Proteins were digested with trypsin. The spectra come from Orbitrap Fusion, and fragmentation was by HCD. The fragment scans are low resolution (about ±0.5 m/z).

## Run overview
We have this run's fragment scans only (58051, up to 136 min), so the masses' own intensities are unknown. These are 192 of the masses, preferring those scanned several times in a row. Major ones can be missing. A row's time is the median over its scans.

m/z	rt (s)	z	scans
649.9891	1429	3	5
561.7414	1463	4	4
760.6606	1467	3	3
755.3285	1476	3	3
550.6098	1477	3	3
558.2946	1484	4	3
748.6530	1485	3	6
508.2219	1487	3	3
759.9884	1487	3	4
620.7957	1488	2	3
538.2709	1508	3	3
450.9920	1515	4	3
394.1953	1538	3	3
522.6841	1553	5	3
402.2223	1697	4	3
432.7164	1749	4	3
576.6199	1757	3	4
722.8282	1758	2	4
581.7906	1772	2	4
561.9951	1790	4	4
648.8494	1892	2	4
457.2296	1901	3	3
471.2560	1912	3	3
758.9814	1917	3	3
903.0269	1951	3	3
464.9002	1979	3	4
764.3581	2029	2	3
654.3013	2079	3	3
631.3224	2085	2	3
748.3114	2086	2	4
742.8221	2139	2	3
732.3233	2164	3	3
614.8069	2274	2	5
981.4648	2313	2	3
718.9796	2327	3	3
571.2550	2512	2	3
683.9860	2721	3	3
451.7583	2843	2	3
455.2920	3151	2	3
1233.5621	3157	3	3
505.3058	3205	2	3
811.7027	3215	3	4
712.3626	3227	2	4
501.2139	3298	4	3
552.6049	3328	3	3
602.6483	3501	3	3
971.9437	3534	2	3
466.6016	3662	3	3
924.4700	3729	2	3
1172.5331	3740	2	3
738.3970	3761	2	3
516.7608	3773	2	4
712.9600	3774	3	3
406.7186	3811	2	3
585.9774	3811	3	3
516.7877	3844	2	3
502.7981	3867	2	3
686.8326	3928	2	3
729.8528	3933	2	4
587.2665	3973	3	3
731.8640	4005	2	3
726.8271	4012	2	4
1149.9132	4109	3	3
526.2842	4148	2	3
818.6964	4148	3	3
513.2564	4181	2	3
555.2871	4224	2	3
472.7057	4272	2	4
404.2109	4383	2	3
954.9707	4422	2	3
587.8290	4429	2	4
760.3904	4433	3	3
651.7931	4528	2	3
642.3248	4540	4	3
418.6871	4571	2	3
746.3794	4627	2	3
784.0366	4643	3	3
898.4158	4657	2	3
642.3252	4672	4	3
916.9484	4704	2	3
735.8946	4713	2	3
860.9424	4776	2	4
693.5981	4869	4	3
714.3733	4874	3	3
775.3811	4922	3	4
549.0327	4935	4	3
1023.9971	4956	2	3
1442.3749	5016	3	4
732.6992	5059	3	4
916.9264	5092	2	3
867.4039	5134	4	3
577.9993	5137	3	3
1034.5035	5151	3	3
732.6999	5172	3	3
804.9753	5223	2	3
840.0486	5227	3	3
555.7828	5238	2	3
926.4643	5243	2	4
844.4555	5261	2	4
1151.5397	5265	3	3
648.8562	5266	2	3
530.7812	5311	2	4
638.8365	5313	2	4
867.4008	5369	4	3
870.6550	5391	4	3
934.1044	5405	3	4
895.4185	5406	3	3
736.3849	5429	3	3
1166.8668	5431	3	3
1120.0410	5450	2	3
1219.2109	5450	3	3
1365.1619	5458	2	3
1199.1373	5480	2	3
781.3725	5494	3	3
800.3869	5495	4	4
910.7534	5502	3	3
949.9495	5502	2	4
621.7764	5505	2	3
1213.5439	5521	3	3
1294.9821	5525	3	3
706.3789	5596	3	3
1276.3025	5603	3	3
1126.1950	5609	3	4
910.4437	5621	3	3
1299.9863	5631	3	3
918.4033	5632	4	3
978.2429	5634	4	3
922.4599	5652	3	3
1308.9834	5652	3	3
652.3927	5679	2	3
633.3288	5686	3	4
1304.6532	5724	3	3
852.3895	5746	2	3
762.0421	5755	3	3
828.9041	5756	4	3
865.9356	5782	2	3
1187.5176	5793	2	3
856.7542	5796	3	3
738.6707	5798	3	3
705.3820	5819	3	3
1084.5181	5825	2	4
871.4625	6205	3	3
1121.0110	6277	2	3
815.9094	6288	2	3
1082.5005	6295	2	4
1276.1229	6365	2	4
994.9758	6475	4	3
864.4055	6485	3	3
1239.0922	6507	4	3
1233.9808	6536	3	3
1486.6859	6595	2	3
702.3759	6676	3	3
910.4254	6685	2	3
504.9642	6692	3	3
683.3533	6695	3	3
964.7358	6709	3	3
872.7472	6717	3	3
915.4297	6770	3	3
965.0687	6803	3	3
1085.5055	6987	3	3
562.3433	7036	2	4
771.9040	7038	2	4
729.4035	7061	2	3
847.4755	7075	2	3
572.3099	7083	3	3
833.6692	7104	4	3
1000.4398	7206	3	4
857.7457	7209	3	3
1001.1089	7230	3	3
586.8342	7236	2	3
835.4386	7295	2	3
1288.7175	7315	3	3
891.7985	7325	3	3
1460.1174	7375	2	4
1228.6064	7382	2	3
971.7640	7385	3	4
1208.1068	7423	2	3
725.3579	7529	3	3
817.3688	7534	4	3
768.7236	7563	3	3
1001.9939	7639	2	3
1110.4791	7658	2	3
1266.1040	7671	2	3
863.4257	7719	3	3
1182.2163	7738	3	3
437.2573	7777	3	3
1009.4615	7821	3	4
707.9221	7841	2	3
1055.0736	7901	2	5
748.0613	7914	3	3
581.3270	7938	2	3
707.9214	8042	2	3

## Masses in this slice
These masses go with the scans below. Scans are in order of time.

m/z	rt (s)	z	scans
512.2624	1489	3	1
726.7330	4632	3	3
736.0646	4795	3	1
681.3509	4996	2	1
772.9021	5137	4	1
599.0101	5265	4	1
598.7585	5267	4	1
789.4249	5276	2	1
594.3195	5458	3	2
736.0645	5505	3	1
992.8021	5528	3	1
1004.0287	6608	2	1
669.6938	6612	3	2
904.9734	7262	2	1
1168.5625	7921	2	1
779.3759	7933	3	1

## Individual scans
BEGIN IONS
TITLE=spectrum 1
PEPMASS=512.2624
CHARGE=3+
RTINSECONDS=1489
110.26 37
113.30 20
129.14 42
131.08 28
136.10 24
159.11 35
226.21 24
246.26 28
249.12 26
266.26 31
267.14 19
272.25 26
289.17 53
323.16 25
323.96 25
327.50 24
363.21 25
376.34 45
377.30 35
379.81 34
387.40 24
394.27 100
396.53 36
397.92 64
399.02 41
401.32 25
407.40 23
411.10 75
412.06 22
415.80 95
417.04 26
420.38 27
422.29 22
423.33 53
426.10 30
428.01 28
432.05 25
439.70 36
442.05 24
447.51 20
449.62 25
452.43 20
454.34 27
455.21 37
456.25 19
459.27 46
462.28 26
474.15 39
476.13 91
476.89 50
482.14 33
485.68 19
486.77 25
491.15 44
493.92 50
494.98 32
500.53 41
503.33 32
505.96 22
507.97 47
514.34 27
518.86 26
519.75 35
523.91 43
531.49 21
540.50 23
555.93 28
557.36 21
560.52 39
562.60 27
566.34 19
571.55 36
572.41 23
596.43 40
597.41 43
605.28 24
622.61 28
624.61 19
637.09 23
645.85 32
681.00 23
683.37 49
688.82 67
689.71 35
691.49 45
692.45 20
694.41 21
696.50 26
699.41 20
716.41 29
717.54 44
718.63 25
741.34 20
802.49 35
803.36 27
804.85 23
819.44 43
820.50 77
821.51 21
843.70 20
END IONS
Peak assignments: {"289.17": "y(2) +NR", "459.27": "y(4) +GI", "596.43": "y(5) +H", "683.37": "y(6) +S", "820.50": "y(7) +H", "523.91": "y(9) 2+ +LI", "688.82": "y(12) 2+ +DNT", "717.54": "y(13) 2+ +G", "159.11": "b(2) +TG", "681.00": "b(13) 2+", "131.08": "a(2)", "821.51": "y(7) M+1"}
Ranked matches:
  TGDNTLIHSHGINR (high, 99%)

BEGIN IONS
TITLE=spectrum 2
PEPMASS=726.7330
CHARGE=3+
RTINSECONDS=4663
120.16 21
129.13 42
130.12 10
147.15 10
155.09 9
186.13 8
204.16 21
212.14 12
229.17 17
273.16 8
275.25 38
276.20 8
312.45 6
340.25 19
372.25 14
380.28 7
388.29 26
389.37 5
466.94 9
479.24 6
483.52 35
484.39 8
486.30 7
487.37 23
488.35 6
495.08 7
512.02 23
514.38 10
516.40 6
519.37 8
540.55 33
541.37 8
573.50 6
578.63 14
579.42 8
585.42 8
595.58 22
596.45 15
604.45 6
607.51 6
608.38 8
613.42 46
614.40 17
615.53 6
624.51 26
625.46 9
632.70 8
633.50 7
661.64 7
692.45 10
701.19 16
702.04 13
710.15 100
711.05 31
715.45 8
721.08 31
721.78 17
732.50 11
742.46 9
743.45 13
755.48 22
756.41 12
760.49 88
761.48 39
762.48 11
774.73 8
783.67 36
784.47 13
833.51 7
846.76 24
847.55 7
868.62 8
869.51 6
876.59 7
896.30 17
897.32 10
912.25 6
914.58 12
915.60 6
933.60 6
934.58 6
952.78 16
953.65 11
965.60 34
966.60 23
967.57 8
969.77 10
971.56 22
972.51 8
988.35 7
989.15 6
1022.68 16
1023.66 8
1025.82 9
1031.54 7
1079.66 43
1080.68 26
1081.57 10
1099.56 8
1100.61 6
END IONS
Peak assignments: {"147.15": "y(1) +K", "204.16": "y(2) +G", "275.25": "y(3) +A", "388.29": "y(4) +I", "487.37": "y(5) +V", "624.51": "y(6) +H", "755.48": "y(7) +M", "965.60": "y(9) +PL", "483.52": "y(9) 2+", "1022.68": "y(10) +G", "512.02": "y(10) 2+", "1079.66": "y(11) +G", "540.55": "y(11) 2+", "604.45": "y(12) 2+ +Q", "661.64": "y(14) 2+ +GG", "710.15": "y(15) 2+ +P", "783.67": "y(16) 2+ +F", "912.25": "y(19) 2+ +SAV", "1025.82": "y(21) 2+ +LN", "514.38": "b(5)", "613.42": "b(6) +V", "760.49": "b(7) +F", "914.58": "b(9) +PG", "971.56": "b(10) +G", "1099.56": "b(11) +Q", "846.76": "b(17) 2+", "896.30": "b(18) 2+ +V", "952.78": "b(19) 2+ +I", "129.13": "y(1)-H2O", "186.13": "y(2)-H2O", "742.46": "b(7)-H2O", "743.45": "b(7)-NH3", "585.42": "a(6)", "732.50": "a(7)", "868.62": "y(8) or y(18) 2+", "721.08": "precursor-H2O 3+", "120.16": "Imm-F", "389.37": "y(4) M+1", "488.35": "y(5) M+1", "614.40": "b(6) M+1", "625.46": "y(6) M+1", "756.41": "y(7) M+1", "761.48": "b(7) M+1", "915.60": "b(9) M+1", "966.60": "y(9) M+1", "972.51": "b(10) M+1", "1023.66": "y(10) M+1", "1080.68": "y(11) M+1", "1100.61": "b(11) M+1"}
Ranked matches:
  KLNSAVFPGGQGGPLMHVIAGK (high, 99%)

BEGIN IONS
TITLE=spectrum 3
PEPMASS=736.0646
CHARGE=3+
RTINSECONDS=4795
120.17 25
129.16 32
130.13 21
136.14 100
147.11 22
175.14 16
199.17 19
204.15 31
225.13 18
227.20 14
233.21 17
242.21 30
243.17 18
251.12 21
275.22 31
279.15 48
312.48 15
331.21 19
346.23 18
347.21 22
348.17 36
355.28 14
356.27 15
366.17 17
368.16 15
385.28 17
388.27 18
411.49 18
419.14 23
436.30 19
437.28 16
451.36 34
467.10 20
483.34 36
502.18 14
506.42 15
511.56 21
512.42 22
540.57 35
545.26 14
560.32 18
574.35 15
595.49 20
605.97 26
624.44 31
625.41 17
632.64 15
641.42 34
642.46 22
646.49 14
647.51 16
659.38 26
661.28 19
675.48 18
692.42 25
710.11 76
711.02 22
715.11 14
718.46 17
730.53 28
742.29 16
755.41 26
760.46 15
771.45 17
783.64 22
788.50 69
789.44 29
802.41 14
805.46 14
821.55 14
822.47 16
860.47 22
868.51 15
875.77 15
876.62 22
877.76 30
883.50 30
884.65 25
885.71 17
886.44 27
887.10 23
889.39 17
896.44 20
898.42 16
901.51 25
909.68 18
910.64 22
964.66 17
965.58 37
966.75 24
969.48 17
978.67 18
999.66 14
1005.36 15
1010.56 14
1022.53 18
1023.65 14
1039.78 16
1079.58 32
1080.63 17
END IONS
Against scan 2, this peptide measures about 27.99 Da heavier. Recurring here: scan 2's y(6), y(7), y(9), y(9) 2+, y(10), y(11), y(11) 2+ and y(15) 2+. Shifted by that mass, divided by the ion's charge: that scan's b(6) to 641.42, b(7) to 788.50, b(17) 2+ to 860.47, y(21) 2+ to 1039.78.
Peak assignments: {"147.11": "y(1) +K", "204.15": "y(2) +G", "275.22": "y(3) +A", "388.27": "y(4) +I", "624.44": "y(6) +HV", "755.41": "y(7) +M", "965.58": "y(9) +PL", "483.34": "y(9) 2+", "1022.53": "y(10) +G", "1079.58": "y(11) +G", "540.57": "y(11) 2+", "710.11": "y(15) 2+", "1039.78": "y(21) 2+", "242.21": "b(2) +KL", "356.27": "b(3) +N", "641.42": "b(6) +S[Formyl]AV", "788.50": "b(7) +F", "860.47": "b(17) 2+", "129.16": "y(1)-H2O", "225.13": "b(2)-NH3", "771.45": "b(7)-NH3", "760.46": "a(7)", "120.17": "Imm-F", "789.44": "b(7) M+1", "1023.65": "y(10) M+1", "1080.63": "y(11) M+1"}
Ranked matches:
  KLNS[Formyl]AVFPGGQGGPLMHVIAGK (fairly high, 85%)
  anything else (very low, 15%)

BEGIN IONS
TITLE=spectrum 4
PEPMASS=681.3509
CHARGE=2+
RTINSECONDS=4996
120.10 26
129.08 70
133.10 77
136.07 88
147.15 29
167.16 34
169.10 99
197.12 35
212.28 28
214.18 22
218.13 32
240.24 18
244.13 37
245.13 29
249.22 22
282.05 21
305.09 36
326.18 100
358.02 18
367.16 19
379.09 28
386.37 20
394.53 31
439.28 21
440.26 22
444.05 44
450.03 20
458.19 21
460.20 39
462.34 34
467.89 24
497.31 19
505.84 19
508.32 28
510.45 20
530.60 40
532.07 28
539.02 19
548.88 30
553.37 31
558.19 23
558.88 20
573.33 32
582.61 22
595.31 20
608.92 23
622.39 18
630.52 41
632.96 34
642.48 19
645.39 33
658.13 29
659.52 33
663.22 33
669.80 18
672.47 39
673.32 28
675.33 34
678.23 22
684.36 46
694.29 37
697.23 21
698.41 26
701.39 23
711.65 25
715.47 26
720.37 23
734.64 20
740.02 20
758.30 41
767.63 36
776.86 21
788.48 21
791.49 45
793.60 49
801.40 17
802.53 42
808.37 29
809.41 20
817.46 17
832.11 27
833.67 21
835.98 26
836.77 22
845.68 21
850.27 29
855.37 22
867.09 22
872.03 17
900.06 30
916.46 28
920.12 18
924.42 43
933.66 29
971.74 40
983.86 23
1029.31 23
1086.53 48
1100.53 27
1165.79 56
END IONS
Peak assignments: {"218.13": "y(2) +KA", "808.37": "y(7)", "462.34": "y(8) 2+ +D", "1165.79": "y(10) +EL", "632.96": "y(11) 2+ +V", "197.12": "b(2) +PV", "326.18": "b(3) +E", "439.28": "b(4) +L", "701.39": "b(6) +DF", "788.48": "b(7) +S", "916.46": "b(8) +Q", "169.10": "a(2)", "672.47": "precursor-H2O 2+", "120.10": "Imm-F"}
Ranked matches:
  PVELDFSQVEKA (high, 99%)

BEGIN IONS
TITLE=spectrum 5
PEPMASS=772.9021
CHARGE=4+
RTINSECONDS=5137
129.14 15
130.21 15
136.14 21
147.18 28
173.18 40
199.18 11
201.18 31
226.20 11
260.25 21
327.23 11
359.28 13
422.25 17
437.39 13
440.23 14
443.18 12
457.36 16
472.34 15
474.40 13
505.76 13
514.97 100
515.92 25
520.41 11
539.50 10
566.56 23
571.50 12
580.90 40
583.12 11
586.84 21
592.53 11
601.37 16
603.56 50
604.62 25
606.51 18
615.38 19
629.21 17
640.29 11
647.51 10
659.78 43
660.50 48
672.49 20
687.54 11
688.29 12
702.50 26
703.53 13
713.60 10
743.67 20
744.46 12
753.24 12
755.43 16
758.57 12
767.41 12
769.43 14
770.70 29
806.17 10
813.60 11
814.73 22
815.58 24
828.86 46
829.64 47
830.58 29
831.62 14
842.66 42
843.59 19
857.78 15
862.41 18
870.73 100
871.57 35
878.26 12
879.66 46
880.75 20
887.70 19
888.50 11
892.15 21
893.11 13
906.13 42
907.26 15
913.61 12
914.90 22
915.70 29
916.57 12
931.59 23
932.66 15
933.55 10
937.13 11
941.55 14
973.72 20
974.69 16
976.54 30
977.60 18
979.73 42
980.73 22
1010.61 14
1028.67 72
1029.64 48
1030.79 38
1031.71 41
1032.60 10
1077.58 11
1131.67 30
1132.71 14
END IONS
Peak assignments: {"147.18": "y(1) +K", "260.25": "y(2) +L", "359.28": "y(3) +V", "472.34": "y(4) +I", "702.50": "y(6) +TE", "830.58": "y(7) +Q", "931.59": "y(8) +T", "1028.67": "y(9) +P", "514.97": "y(9) 2+", "1131.67": "y(10) +C", "566.56": "y(10) 2+", "201.18": "b(2) +SL", "1077.58": "b(10)", "539.50": "b(10) 2+", "603.56": "b(11) 2+ +Q", "659.78": "b(12) 2+ +L", "828.86": "b(16) 2+", "879.66": "b(17) 2+ +T", "979.73": "b(19) 2+ +AE", "129.14": "y(1)-H2O", "913.61": "y(8)-H2O", "1010.61": "y(9)-H2O", "870.73": "b(17)-H2O 2+", "906.13": "b(18)-H2O 2+", "173.18": "a(2)", "601.37": "y(5) or a(6)", "703.53": "y(6) M+1", "831.62": "y(7) M+1", "932.66": "y(8) M+1", "1029.64": "y(9) M+1"}
Ranked matches:
  SLGFSHPVDHQLPAGITAECPTQTEIVLK (fairly high, 90%)

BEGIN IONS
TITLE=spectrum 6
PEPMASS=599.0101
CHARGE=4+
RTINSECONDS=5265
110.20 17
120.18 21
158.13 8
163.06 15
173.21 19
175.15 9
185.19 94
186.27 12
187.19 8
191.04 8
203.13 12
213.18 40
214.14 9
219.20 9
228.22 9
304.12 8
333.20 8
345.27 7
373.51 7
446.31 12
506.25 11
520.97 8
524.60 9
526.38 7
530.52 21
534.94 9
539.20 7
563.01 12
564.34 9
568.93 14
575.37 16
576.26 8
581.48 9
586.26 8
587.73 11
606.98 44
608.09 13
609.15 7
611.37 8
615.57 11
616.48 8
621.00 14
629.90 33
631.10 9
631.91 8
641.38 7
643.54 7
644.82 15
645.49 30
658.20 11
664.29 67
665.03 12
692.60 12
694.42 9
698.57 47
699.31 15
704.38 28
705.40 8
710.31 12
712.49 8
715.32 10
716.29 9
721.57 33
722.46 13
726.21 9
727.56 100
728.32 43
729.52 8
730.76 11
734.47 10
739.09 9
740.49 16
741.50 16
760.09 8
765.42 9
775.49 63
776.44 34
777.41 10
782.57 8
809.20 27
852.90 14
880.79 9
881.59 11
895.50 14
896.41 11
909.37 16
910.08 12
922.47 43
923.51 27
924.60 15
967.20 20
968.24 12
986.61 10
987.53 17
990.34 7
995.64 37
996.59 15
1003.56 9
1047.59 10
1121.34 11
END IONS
Peak assignments: {"175.15": "y(1) +R", "333.20": "y(3) +TG", "446.31": "y(4) +L", "575.37": "y(5) +E", "704.38": "y(6) +E", "775.49": "y(7) +A", "922.47": "y(8) +F", "740.49": "y(13) 2+", "967.20": "y(18) 2+", "995.64": "y(19) 2+ +G", "664.29": "y(19) 3+", "698.57": "y(20) 3+ +C", "213.18": "b(2) +VL", "345.27": "b(8) 2+", "158.13": "y(1)-NH3", "185.19": "a(2)", "606.98": "y(17) 3+ or b(18) 3+", "809.20": "y(14) 2+ or b(16) 2+", "909.37": "b(18) 2+ or y(17) 2+", "110.20": "Imm-H", "120.18": "Imm-F", "576.26": "y(5) M+1", "705.40": "y(6) M+1", "923.51": "y(8) M+1"}
Ranked matches:
  VLSCGN[+0.9840]GGSHCDAMHFAEELTGR with an M+1 precursor (fairly high, 90%)

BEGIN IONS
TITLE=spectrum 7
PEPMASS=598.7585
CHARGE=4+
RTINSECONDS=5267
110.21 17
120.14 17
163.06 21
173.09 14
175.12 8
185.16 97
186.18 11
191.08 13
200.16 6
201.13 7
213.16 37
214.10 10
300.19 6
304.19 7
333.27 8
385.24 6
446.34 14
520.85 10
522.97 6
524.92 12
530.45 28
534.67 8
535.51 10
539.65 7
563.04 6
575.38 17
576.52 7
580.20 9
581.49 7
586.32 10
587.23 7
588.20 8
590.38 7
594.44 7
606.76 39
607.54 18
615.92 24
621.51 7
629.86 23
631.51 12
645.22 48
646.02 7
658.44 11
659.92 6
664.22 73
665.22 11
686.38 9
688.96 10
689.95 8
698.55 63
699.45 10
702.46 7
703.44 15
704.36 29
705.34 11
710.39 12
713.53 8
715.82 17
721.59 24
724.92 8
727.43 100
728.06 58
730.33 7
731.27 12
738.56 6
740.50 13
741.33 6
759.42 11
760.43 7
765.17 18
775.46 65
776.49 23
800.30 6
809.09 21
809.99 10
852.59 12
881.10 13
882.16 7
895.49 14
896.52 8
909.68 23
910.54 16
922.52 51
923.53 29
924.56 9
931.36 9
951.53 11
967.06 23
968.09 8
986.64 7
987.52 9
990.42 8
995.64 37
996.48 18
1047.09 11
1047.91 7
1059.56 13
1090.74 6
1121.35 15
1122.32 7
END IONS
Peak assignments: {"175.12": "y(1) +R", "333.27": "y(3) +TG", "446.34": "y(4) +L", "575.38": "y(5) +E", "704.36": "y(6) +E", "775.46": "y(7) +A", "922.52": "y(8) +F", "1059.56": "y(9) +H", "530.45": "y(9) 2+", "631.51": "y(11) 2+ +AM", "688.96": "y(12) 2+ +D", "740.50": "y(13) 2+ +C", "809.09": "y(14) 2+ +H", "852.59": "y(15) 2+ +S", "881.10": "y(16) 2+ +G", "967.06": "y(18) 2+ +N[+0.9840]G", "645.22": "y(18) 3+", "995.64": "y(19) 2+ +G", "664.22": "y(19) 3+", "1047.09": "y(20) 2+ +C", "698.55": "y(20) 3+", "1090.74": "y(21) 2+ +S", "213.16": "b(2) +VL", "300.19": "b(3) +S", "686.38": "y(6)-H2O", "986.64": "y(19)-H2O 2+", "385.24": "b(4)-H2O", "185.16": "a(2)", "606.76": "y(17) 3+ or b(18) 3+", "909.68": "y(17) 2+ or b(18) 2+", "110.21": "Imm-H", "120.14": "Imm-F", "576.52": "y(5) M+1", "705.34": "y(6) M+1", "776.49": "y(7) M+1", "923.53": "y(8) M+1"}
Ranked matches:
  VLSCGN[+0.9840]GGSHCDAMHFAEELTGR (medium, 80%)
  anything else (very low, 20%)

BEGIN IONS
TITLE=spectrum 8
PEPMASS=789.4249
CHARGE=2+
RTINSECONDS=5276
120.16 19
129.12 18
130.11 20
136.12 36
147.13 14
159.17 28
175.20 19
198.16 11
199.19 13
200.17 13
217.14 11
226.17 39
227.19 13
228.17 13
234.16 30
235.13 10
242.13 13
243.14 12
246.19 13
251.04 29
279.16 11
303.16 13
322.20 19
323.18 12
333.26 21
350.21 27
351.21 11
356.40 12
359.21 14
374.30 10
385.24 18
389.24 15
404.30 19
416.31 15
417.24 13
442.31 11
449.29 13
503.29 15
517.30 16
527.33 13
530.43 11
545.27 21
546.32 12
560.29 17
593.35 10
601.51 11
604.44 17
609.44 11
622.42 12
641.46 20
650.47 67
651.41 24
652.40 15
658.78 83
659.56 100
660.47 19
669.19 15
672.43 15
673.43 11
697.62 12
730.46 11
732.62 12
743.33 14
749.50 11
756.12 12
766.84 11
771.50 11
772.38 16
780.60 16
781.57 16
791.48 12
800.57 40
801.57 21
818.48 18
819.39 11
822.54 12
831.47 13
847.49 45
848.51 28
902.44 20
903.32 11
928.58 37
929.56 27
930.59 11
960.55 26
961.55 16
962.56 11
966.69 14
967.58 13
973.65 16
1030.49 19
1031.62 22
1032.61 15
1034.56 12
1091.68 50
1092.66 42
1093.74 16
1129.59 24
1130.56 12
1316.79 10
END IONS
Peak assignments: {"175.20": "y(1) +R", "246.19": "y(2) +A", "672.43": "y(6)", "743.33": "y(7) +A", "800.57": "y(8) +G", "928.58": "y(9) +Q", "1091.68": "y(10) +Y", "1316.79": "y(12) +PQ", "658.78": "y(12) 2+", "732.62": "y(13) 2+ +F", "650.47": "b(5)", "818.48": "b(7)-NH3", "234.16": "a(2)", "622.42": "a(5)", "359.21": "b(3) or y(3)", "780.60": "precursor-H2O 2+", "120.16": "Imm-F", "136.12": "Imm-Y", "651.41": "b(5) M+1", "801.57": "y(8) M+1", "819.39": "b(7)-NH3 M+1", "929.56": "y(9) M+1", "1092.66": "y(10) M+1"}
Ranked matches:
  NFPQYQGASILLAR (high, 99%)

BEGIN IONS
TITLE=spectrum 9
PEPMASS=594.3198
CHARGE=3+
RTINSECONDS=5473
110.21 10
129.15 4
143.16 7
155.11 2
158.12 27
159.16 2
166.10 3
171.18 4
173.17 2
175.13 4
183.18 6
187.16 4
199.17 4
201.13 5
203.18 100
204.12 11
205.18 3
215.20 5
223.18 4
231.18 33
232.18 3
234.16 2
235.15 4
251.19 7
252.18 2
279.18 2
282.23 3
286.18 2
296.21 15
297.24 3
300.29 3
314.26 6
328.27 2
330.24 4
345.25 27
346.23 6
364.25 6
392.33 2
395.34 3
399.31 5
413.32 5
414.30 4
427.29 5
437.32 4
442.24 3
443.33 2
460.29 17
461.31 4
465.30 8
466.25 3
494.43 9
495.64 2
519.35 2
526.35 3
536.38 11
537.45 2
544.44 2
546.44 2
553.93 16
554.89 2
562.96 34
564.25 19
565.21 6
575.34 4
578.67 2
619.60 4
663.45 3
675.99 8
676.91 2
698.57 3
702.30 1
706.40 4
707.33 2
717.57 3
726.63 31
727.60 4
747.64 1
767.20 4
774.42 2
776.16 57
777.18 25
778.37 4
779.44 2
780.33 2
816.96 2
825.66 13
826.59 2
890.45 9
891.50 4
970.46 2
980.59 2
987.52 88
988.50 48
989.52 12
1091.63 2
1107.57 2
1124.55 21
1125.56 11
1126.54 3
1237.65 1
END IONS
Peak assignments: {"175.13": "y(1) +R", "345.25": "y(3) +GL", "173.17": "y(3) 2+", "460.29": "y(4) +D", "575.34": "y(5) +D", "706.40": "y(6) +M", "890.45": "y(8) +IA", "987.52": "y(9) +P", "494.43": "y(9) 2+", "1124.55": "y(10) +H", "562.96": "y(10) 2+", "1237.65": "y(11) +I", "675.99": "y(12) 2+ +L", "726.63": "y(13) 2+ +T", "776.16": "y(14) 2+ +V", "825.66": "y(15) 2+ +V", "231.18": "b(2) +MV", "330.24": "b(3) +V", "544.44": "b(5) +TL", "158.12": "y(1)-NH3", "442.24": "y(4)-H2O", "1107.57": "y(10)-NH3", "553.93": "y(10)-H2O 2+", "526.35": "b(5)-H2O", "203.18": "a(2)", "110.21": "Imm-H", "461.31": "y(4) M+1", "707.33": "y(6) M+1", "988.50": "y(9) M+1", "1125.56": "y(10) M+1"}
Ranked matches:
  MVVTLIHPIAMDDGLR (high, 99%)

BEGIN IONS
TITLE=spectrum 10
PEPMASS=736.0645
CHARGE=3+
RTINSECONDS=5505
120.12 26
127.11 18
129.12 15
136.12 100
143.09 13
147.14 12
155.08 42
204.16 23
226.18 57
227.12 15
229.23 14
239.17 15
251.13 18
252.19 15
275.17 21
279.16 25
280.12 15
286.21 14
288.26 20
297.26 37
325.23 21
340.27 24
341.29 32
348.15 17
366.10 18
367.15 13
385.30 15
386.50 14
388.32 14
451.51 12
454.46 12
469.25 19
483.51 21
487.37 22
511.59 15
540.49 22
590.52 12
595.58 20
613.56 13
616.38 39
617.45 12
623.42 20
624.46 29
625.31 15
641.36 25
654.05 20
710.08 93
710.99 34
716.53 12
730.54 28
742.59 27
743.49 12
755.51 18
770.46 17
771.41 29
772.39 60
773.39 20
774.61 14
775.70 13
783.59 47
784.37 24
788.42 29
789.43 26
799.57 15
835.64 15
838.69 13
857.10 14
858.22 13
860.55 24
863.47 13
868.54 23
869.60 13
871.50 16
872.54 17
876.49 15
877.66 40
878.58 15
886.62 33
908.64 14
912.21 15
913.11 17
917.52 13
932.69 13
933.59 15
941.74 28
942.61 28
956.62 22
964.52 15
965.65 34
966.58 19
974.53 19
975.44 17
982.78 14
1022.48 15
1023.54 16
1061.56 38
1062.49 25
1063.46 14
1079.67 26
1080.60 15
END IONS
Peak assignments: {"147.14": "y(1) +K", "204.16": "y(2) +G", "275.17": "y(3) +A", "388.32": "y(4) +I", "487.37": "y(5) +V", "624.46": "y(6) +H", "755.51": "y(7) +M", "965.65": "y(9) +PL", "1079.67": "y(11) +GG", "540.49": "y(11) 2+", "710.08": "y(15) 2+", "783.59": "y(16) 2+ +F", "912.21": "y(19) 2+ +SAV", "641.36": "b(6)", "788.42": "b(7) +F", "860.55": "b(17) 2+", "623.42": "b(6)-H2O", "770.46": "b(7)-H2O", "129.12": "a(1) or y(1)-H2O", "120.12": "Imm-F", "625.31": "y(6) M+1", "1080.60": "y(11) M+1"}
Ranked matches:
  [Formyl]-KLNSAVFPGGQGGPLMHVIAGK (very low, 35%)
  K[Formyl]LNSAVFPGGQGGPLMHVIAGK (very low, 20%)
  KLNS[Formyl]AVFPGGQGGPLMHVIAGK (very low, 15%)
  anything else (very low, 30%)

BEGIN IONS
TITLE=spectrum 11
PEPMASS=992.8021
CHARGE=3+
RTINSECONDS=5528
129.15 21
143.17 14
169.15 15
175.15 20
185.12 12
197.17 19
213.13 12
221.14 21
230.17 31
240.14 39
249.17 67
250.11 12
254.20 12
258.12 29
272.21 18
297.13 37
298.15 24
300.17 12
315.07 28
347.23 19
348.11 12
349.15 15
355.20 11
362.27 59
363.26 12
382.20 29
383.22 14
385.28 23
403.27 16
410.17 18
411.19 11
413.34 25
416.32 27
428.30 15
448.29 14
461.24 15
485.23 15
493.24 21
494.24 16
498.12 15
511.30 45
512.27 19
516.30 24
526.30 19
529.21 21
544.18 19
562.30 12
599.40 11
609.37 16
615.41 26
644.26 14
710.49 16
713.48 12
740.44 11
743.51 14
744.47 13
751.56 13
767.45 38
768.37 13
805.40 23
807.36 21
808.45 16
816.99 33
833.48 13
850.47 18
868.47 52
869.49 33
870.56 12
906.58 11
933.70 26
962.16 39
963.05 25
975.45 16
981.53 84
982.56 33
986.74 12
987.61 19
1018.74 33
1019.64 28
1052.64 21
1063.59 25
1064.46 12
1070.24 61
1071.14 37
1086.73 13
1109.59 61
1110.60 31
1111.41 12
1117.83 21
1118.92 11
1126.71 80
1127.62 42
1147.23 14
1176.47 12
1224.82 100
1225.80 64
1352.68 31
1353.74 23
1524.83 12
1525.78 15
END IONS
Peak assignments: {"175.15": "y(1) +R", "349.15": "y(3) +CA", "448.29": "y(4) +V", "807.36": "y(7) +TEE", "1063.59": "y(10) +AGK", "933.70": "y(17) 2+", "962.16": "y(18) 2+ +G", "1018.74": "y(19) 2+ +I", "1070.24": "y(20) 2+ +C", "1126.71": "y(21) 2+ +L", "751.56": "y(21) 3+", "1176.47": "y(22) 2+ +V", "1224.82": "y(23) 2+ +P", "816.99": "y(23) 3+", "258.12": "b(2) +EQ", "315.07": "b(3) +G", "428.30": "b(4) +L", "529.21": "b(5) +T", "975.45": "y(9)-NH3", "240.14": "b(2)-H2O", "297.13": "b(3)-H2O", "410.17": "b(4)-H2O", "511.30": "b(5)-H2O", "609.37": "b(6)-NH3", "230.17": "a(2)", "512.27": "b(5)-H2O M+1", "1064.46": "y(10) M+1"}
Ranked matches:
  EQGLTPVLCIGETEAENEAGKTEEVCAR (fairly high, 90%)

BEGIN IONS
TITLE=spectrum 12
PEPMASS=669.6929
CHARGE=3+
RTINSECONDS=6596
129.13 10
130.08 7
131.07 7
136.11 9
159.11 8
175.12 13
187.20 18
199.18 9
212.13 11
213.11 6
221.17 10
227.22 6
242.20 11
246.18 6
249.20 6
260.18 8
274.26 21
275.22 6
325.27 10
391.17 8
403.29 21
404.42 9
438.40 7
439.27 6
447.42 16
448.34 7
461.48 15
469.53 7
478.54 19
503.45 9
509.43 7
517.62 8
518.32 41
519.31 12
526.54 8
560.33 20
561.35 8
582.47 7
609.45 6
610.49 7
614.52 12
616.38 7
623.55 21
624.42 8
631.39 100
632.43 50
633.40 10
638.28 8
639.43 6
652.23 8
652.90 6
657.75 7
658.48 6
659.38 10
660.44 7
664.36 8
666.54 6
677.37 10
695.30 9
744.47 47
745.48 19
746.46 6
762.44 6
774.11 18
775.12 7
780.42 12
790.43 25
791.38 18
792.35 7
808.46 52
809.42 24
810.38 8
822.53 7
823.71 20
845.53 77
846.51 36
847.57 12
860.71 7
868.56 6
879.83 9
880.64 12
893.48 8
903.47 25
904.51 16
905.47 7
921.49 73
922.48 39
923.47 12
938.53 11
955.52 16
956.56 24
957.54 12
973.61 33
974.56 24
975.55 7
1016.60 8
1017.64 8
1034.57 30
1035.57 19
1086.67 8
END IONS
Peak assignments: {"175.12": "y(1) +R", "274.26": "y(2) +V", "403.29": "y(3) +E", "518.32": "y(4) +D", "631.39": "y(5) +L", "744.47": "y(6) +I", "845.53": "y(7) +T", "973.61": "y(8) +Q", "1086.67": "y(9) +L", "638.28": "b(5)", "695.30": "b(6) +G", "808.46": "b(7) +L", "921.49": "b(8) +L", "461.48": "b(8) 2+", "1034.57": "b(9) +L", "956.56": "y(8)-NH3", "790.43": "b(7)-H2O", "903.47": "b(8)-H2O", "1016.60": "b(9)-H2O", "623.55": "b(11)-H2O 2+", "780.42": "a(7)", "519.31": "y(4) M+1", "809.42": "b(7) M+1", "846.51": "y(7) M+1", "904.51": "b(8)-H2O M+1", "922.48": "b(8) M+1", "957.54": "y(8)-NH3 M+1", "974.56": "y(8) M+1", "1035.57": "b(9) M+1"}
Ranked matches:
  EQQHDGLLLQTILDEVR (fairly high, 90%)

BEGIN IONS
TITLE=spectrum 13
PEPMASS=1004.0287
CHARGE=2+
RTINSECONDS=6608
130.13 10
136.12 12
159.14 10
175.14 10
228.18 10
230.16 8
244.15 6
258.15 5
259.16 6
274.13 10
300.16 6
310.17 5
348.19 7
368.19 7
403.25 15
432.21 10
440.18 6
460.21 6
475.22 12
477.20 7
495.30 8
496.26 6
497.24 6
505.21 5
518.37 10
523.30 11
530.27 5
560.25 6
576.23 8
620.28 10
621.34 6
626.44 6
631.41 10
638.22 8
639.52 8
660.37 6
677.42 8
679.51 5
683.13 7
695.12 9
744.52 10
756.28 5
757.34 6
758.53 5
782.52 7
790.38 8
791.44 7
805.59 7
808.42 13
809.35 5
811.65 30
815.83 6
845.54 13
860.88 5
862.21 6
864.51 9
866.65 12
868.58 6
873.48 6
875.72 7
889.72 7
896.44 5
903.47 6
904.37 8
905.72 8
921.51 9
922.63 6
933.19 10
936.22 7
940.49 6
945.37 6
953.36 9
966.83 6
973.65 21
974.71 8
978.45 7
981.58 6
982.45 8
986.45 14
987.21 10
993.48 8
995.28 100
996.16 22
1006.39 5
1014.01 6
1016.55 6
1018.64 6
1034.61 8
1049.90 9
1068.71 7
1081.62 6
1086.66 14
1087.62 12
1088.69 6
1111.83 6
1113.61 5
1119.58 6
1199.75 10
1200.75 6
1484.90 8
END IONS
The same neutral mass as scan 12, in a different charge state and at about the same time. Recurring here: scan 12's y(2), y(3), y(4), y(5), y(6), y(7), y(8) and y(9).
Peak assignments: {"175.14": "y(1) +R", "274.13": "y(2) +V", "403.25": "y(3) +E", "518.37": "y(4) +D", "631.41": "y(5) +L", "744.52": "y(6) +I", "845.54": "y(7) +T", "973.65": "y(8) +Q", "1086.66": "y(9) +L", "1199.75": "y(10) +L", "1484.90": "y(13) +DGL", "811.65": "y(14) 2+ +H", "875.72": "y(15) 2+ +Q", "258.15": "b(2) +EQ", "523.30": "b(4) +QH", "638.22": "b(5) +D", "808.42": "b(7) +GL", "921.51": "b(8) +L", "1034.61": "b(9) +L", "1068.71": "y(9)-H2O", "866.65": "y(15)-H2O 2+", "368.19": "b(3)-H2O", "505.21": "b(4)-H2O", "620.28": "b(5)-H2O", "677.42": "b(6)-H2O", "790.38": "b(7)-H2O", "903.47": "b(8)-H2O", "1016.55": "b(9)-H2O", "230.16": "a(2)", "495.30": "a(4)", "995.28": "precursor-H2O 2+", "809.35": "b(7) M+1", "922.63": "b(8) M+1", "974.71": "y(8) M+1", "1087.62": "y(9) M+1", "1200.75": "y(10) M+1"}
Ranked matches:
  EQQHDGLLLQTILDEVR (high, 99%)

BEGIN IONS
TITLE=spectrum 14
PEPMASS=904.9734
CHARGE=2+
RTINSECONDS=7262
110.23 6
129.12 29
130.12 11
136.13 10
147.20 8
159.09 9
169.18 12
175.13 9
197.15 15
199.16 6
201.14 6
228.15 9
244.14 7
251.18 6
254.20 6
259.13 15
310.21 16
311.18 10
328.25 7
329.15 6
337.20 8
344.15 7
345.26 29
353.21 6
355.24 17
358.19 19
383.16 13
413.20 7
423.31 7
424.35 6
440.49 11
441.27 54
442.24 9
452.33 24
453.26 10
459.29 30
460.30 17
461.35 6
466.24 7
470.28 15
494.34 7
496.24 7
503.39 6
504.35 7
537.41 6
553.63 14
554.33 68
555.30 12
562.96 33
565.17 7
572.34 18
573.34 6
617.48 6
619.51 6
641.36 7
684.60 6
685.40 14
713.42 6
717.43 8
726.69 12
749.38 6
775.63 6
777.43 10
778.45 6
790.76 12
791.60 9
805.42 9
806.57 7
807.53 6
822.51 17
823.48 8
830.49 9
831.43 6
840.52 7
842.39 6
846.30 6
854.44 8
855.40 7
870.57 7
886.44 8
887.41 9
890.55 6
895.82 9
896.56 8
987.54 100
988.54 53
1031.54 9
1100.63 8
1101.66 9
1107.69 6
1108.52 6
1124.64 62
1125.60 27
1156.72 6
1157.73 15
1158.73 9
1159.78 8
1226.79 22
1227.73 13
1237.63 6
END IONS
Compared with scan 9, this peptide measures about 27.99 Da heavier. Shared peaks include that scan's y(4), y(8), y(9), y(9) 2+, y(10), y(10) 2+, y(11) and y(13) 2+. Moved by the same mass: scan 9's b(2) to 259.13, b(3) to 358.19, b(5) to 572.34.
Peak assignments: {"175.13": "y(1) +R", "345.26": "y(3) +GL", "460.30": "y(4) +D", "777.43": "y(7) +AMD", "890.55": "y(8) +I", "987.54": "y(9) +P", "494.34": "y(9) 2+", "1124.64": "y(10) +H", "562.96": "y(10) 2+", "1237.63": "y(11) +I", "619.51": "y(11) 2+", "726.69": "y(13) 2+ +TL", "259.13": "b(2) +[Formyl]-MV", "358.19": "b(3) +V", "459.29": "b(4) +T", "572.34": "b(5) +L", "685.40": "b(6) +I", "822.51": "b(7) +H", "328.25": "y(3)-NH3", "441.27": "b(4)-H2O", "554.33": "b(5)-H2O", "110.23": "Imm-H", "461.35": "y(4) M+1", "555.30": "b(5)-H2O M+1", "573.34": "b(5) M+1", "778.45": "y(7) M+1", "823.48": "b(7) M+1", "988.54": "y(9) M+1", "1125.60": "y(10) M+1"}
Ranked matches:
  [Formyl]-MVVTLIHPIAMDDGLR (fairly high, 85%)
  anything else (very low, 15%)

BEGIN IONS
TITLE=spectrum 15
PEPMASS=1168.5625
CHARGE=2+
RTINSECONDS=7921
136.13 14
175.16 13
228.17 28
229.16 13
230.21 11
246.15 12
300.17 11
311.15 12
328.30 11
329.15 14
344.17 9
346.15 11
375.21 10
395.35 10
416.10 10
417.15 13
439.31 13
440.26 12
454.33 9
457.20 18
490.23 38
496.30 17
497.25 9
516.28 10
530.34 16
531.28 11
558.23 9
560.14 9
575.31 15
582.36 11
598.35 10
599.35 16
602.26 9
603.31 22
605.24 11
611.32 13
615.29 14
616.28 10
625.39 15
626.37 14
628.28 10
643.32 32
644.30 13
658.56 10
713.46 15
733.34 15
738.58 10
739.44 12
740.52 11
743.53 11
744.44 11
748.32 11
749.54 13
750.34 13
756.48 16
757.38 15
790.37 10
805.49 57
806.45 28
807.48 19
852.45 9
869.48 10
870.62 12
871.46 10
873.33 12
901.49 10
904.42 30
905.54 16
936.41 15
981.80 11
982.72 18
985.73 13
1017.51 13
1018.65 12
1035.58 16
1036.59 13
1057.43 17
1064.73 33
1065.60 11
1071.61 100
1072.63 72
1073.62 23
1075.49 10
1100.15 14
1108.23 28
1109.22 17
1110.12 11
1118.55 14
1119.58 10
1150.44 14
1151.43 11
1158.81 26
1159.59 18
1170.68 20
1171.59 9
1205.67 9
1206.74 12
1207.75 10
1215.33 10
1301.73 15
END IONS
Peak assignments: {"175.16": "y(1) +R", "516.28": "y(4) +VEI", "615.29": "y(5) +V", "744.44": "y(6) +E", "1071.61": "y(9) +PTE", "1170.68": "y(10) +V", "1301.73": "y(11) +M", "981.80": "y(17) 2+", "246.15": "b(2) +NM", "375.21": "b(3) +E", "490.23": "b(4) +D", "603.31": "b(5) +L", "750.34": "b(6) +F", "936.41": "b(8) +GE", "1035.58": "b(9) +V", "228.17": "b(2)-H2O", "733.34": "b(6)-NH3", "790.37": "b(7)-NH3", "1017.51": "b(9)-H2O", "575.31": "a(5)", "1036.59": "b(9) M+1", "1072.63": "y(9) M+1", "1171.59": "y(10) M+1"}
Ranked matches:
  NMEDLFGEVMVPTEEVVEIR (high, 99%)

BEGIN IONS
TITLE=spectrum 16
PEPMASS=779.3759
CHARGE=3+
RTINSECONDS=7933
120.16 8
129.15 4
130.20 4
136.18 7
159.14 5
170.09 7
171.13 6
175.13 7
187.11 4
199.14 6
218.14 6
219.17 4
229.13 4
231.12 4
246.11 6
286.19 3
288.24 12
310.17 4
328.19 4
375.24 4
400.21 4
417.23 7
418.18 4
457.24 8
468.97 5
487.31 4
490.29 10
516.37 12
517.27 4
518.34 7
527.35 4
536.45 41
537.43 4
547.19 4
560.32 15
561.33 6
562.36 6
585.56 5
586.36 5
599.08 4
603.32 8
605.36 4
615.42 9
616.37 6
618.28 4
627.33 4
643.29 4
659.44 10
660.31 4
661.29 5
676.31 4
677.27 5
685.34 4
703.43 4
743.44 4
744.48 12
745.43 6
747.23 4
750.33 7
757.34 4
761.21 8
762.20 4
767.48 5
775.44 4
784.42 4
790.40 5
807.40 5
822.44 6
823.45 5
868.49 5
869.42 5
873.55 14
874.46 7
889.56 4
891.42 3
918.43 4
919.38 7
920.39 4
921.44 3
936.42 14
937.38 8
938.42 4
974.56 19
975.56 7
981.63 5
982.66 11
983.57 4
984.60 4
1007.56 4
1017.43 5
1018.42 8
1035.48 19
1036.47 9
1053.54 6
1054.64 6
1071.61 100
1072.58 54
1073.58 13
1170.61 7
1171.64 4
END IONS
Same neutral mass as scan 15, in a different charge state and at about the same time. The peaks in common include that scan's b(9), y(1), y(4), y(5), y(6), y(9), y(10) and y(17) 2+.
Peak assignments: {"175.13": "y(1) +R", "288.24": "y(2) +I", "417.23": "y(3) +E", "516.37": "y(4) +V", "615.42": "y(5) +V", "744.48": "y(6) +E", "873.55": "y(7) +E", "974.56": "y(8) +T", "1071.61": "y(9) +P", "536.45": "y(9) 2+", "1170.61": "y(10) +V", "981.63": "y(17) 2+", "246.11": "b(2) +NM", "375.24": "b(3) +E", "490.29": "b(4) +D", "603.32": "b(5) +L", "750.33": "b(6) +F", "807.40": "b(7) +G", "936.42": "b(8) +E", "1035.48": "b(9) +V", "400.21": "y(3)-NH3", "229.13": "b(2)-NH3", "918.43": "b(8)-H2O", "919.38": "b(8)-NH3", "1017.43": "b(9)-H2O", "1018.42": "b(9)-NH3", "218.14": "a(2)", "120.16": "Imm-F", "517.27": "y(4) M+1", "745.43": "y(6) M+1", "874.46": "y(7) M+1", "920.39": "b(8)-NH3 M+1", "937.38": "b(8) M+1", "975.56": "y(8) M+1", "1036.47": "b(9) M+1", "1072.58": "y(9) M+1", "1171.64": "y(10) M+1"}
Ranked matches:
  NMEDLFGEVMVPTEEVVEIR (high, 99%)

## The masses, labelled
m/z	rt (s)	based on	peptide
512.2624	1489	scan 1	TGDNTLIHSHGINR
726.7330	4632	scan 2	KLNSAVFPGGQGGPLMHVIAGK
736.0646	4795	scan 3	KLNS[Formyl]AVFPGGQGGPLMHVIAGK
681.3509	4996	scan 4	PVELDFSQVEKA
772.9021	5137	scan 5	SLGFSHPVDHQLPAGITAECPTQTEIVLK
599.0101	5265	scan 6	VLSCGN[+0.9840]GGSHCDAMHFAEELTGR with an M+1 precursor
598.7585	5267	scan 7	VLSCGN[+0.9840]GGSHCDAMHFAEELTGR (uncertain)
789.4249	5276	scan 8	NFPQYQGASILLAR
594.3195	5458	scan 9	MVVTLIHPIAMDDGLR
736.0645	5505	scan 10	[Formyl]-KLNSAVFPGGQGGPLMHVIAGK (only a guess)
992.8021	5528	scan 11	EQGLTPVLCIGETEAENEAGKTEEVCAR
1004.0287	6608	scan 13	EQQHDGLLLQTILDEVR
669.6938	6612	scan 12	EQQHDGLLLQTILDEVR
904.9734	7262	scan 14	[Formyl]-MVVTLIHPIAMDDGLR
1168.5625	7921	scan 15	NMEDLFGEVMVPTEEVVEIR
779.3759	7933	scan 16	NMEDLFGEVMVPTEEVVEIR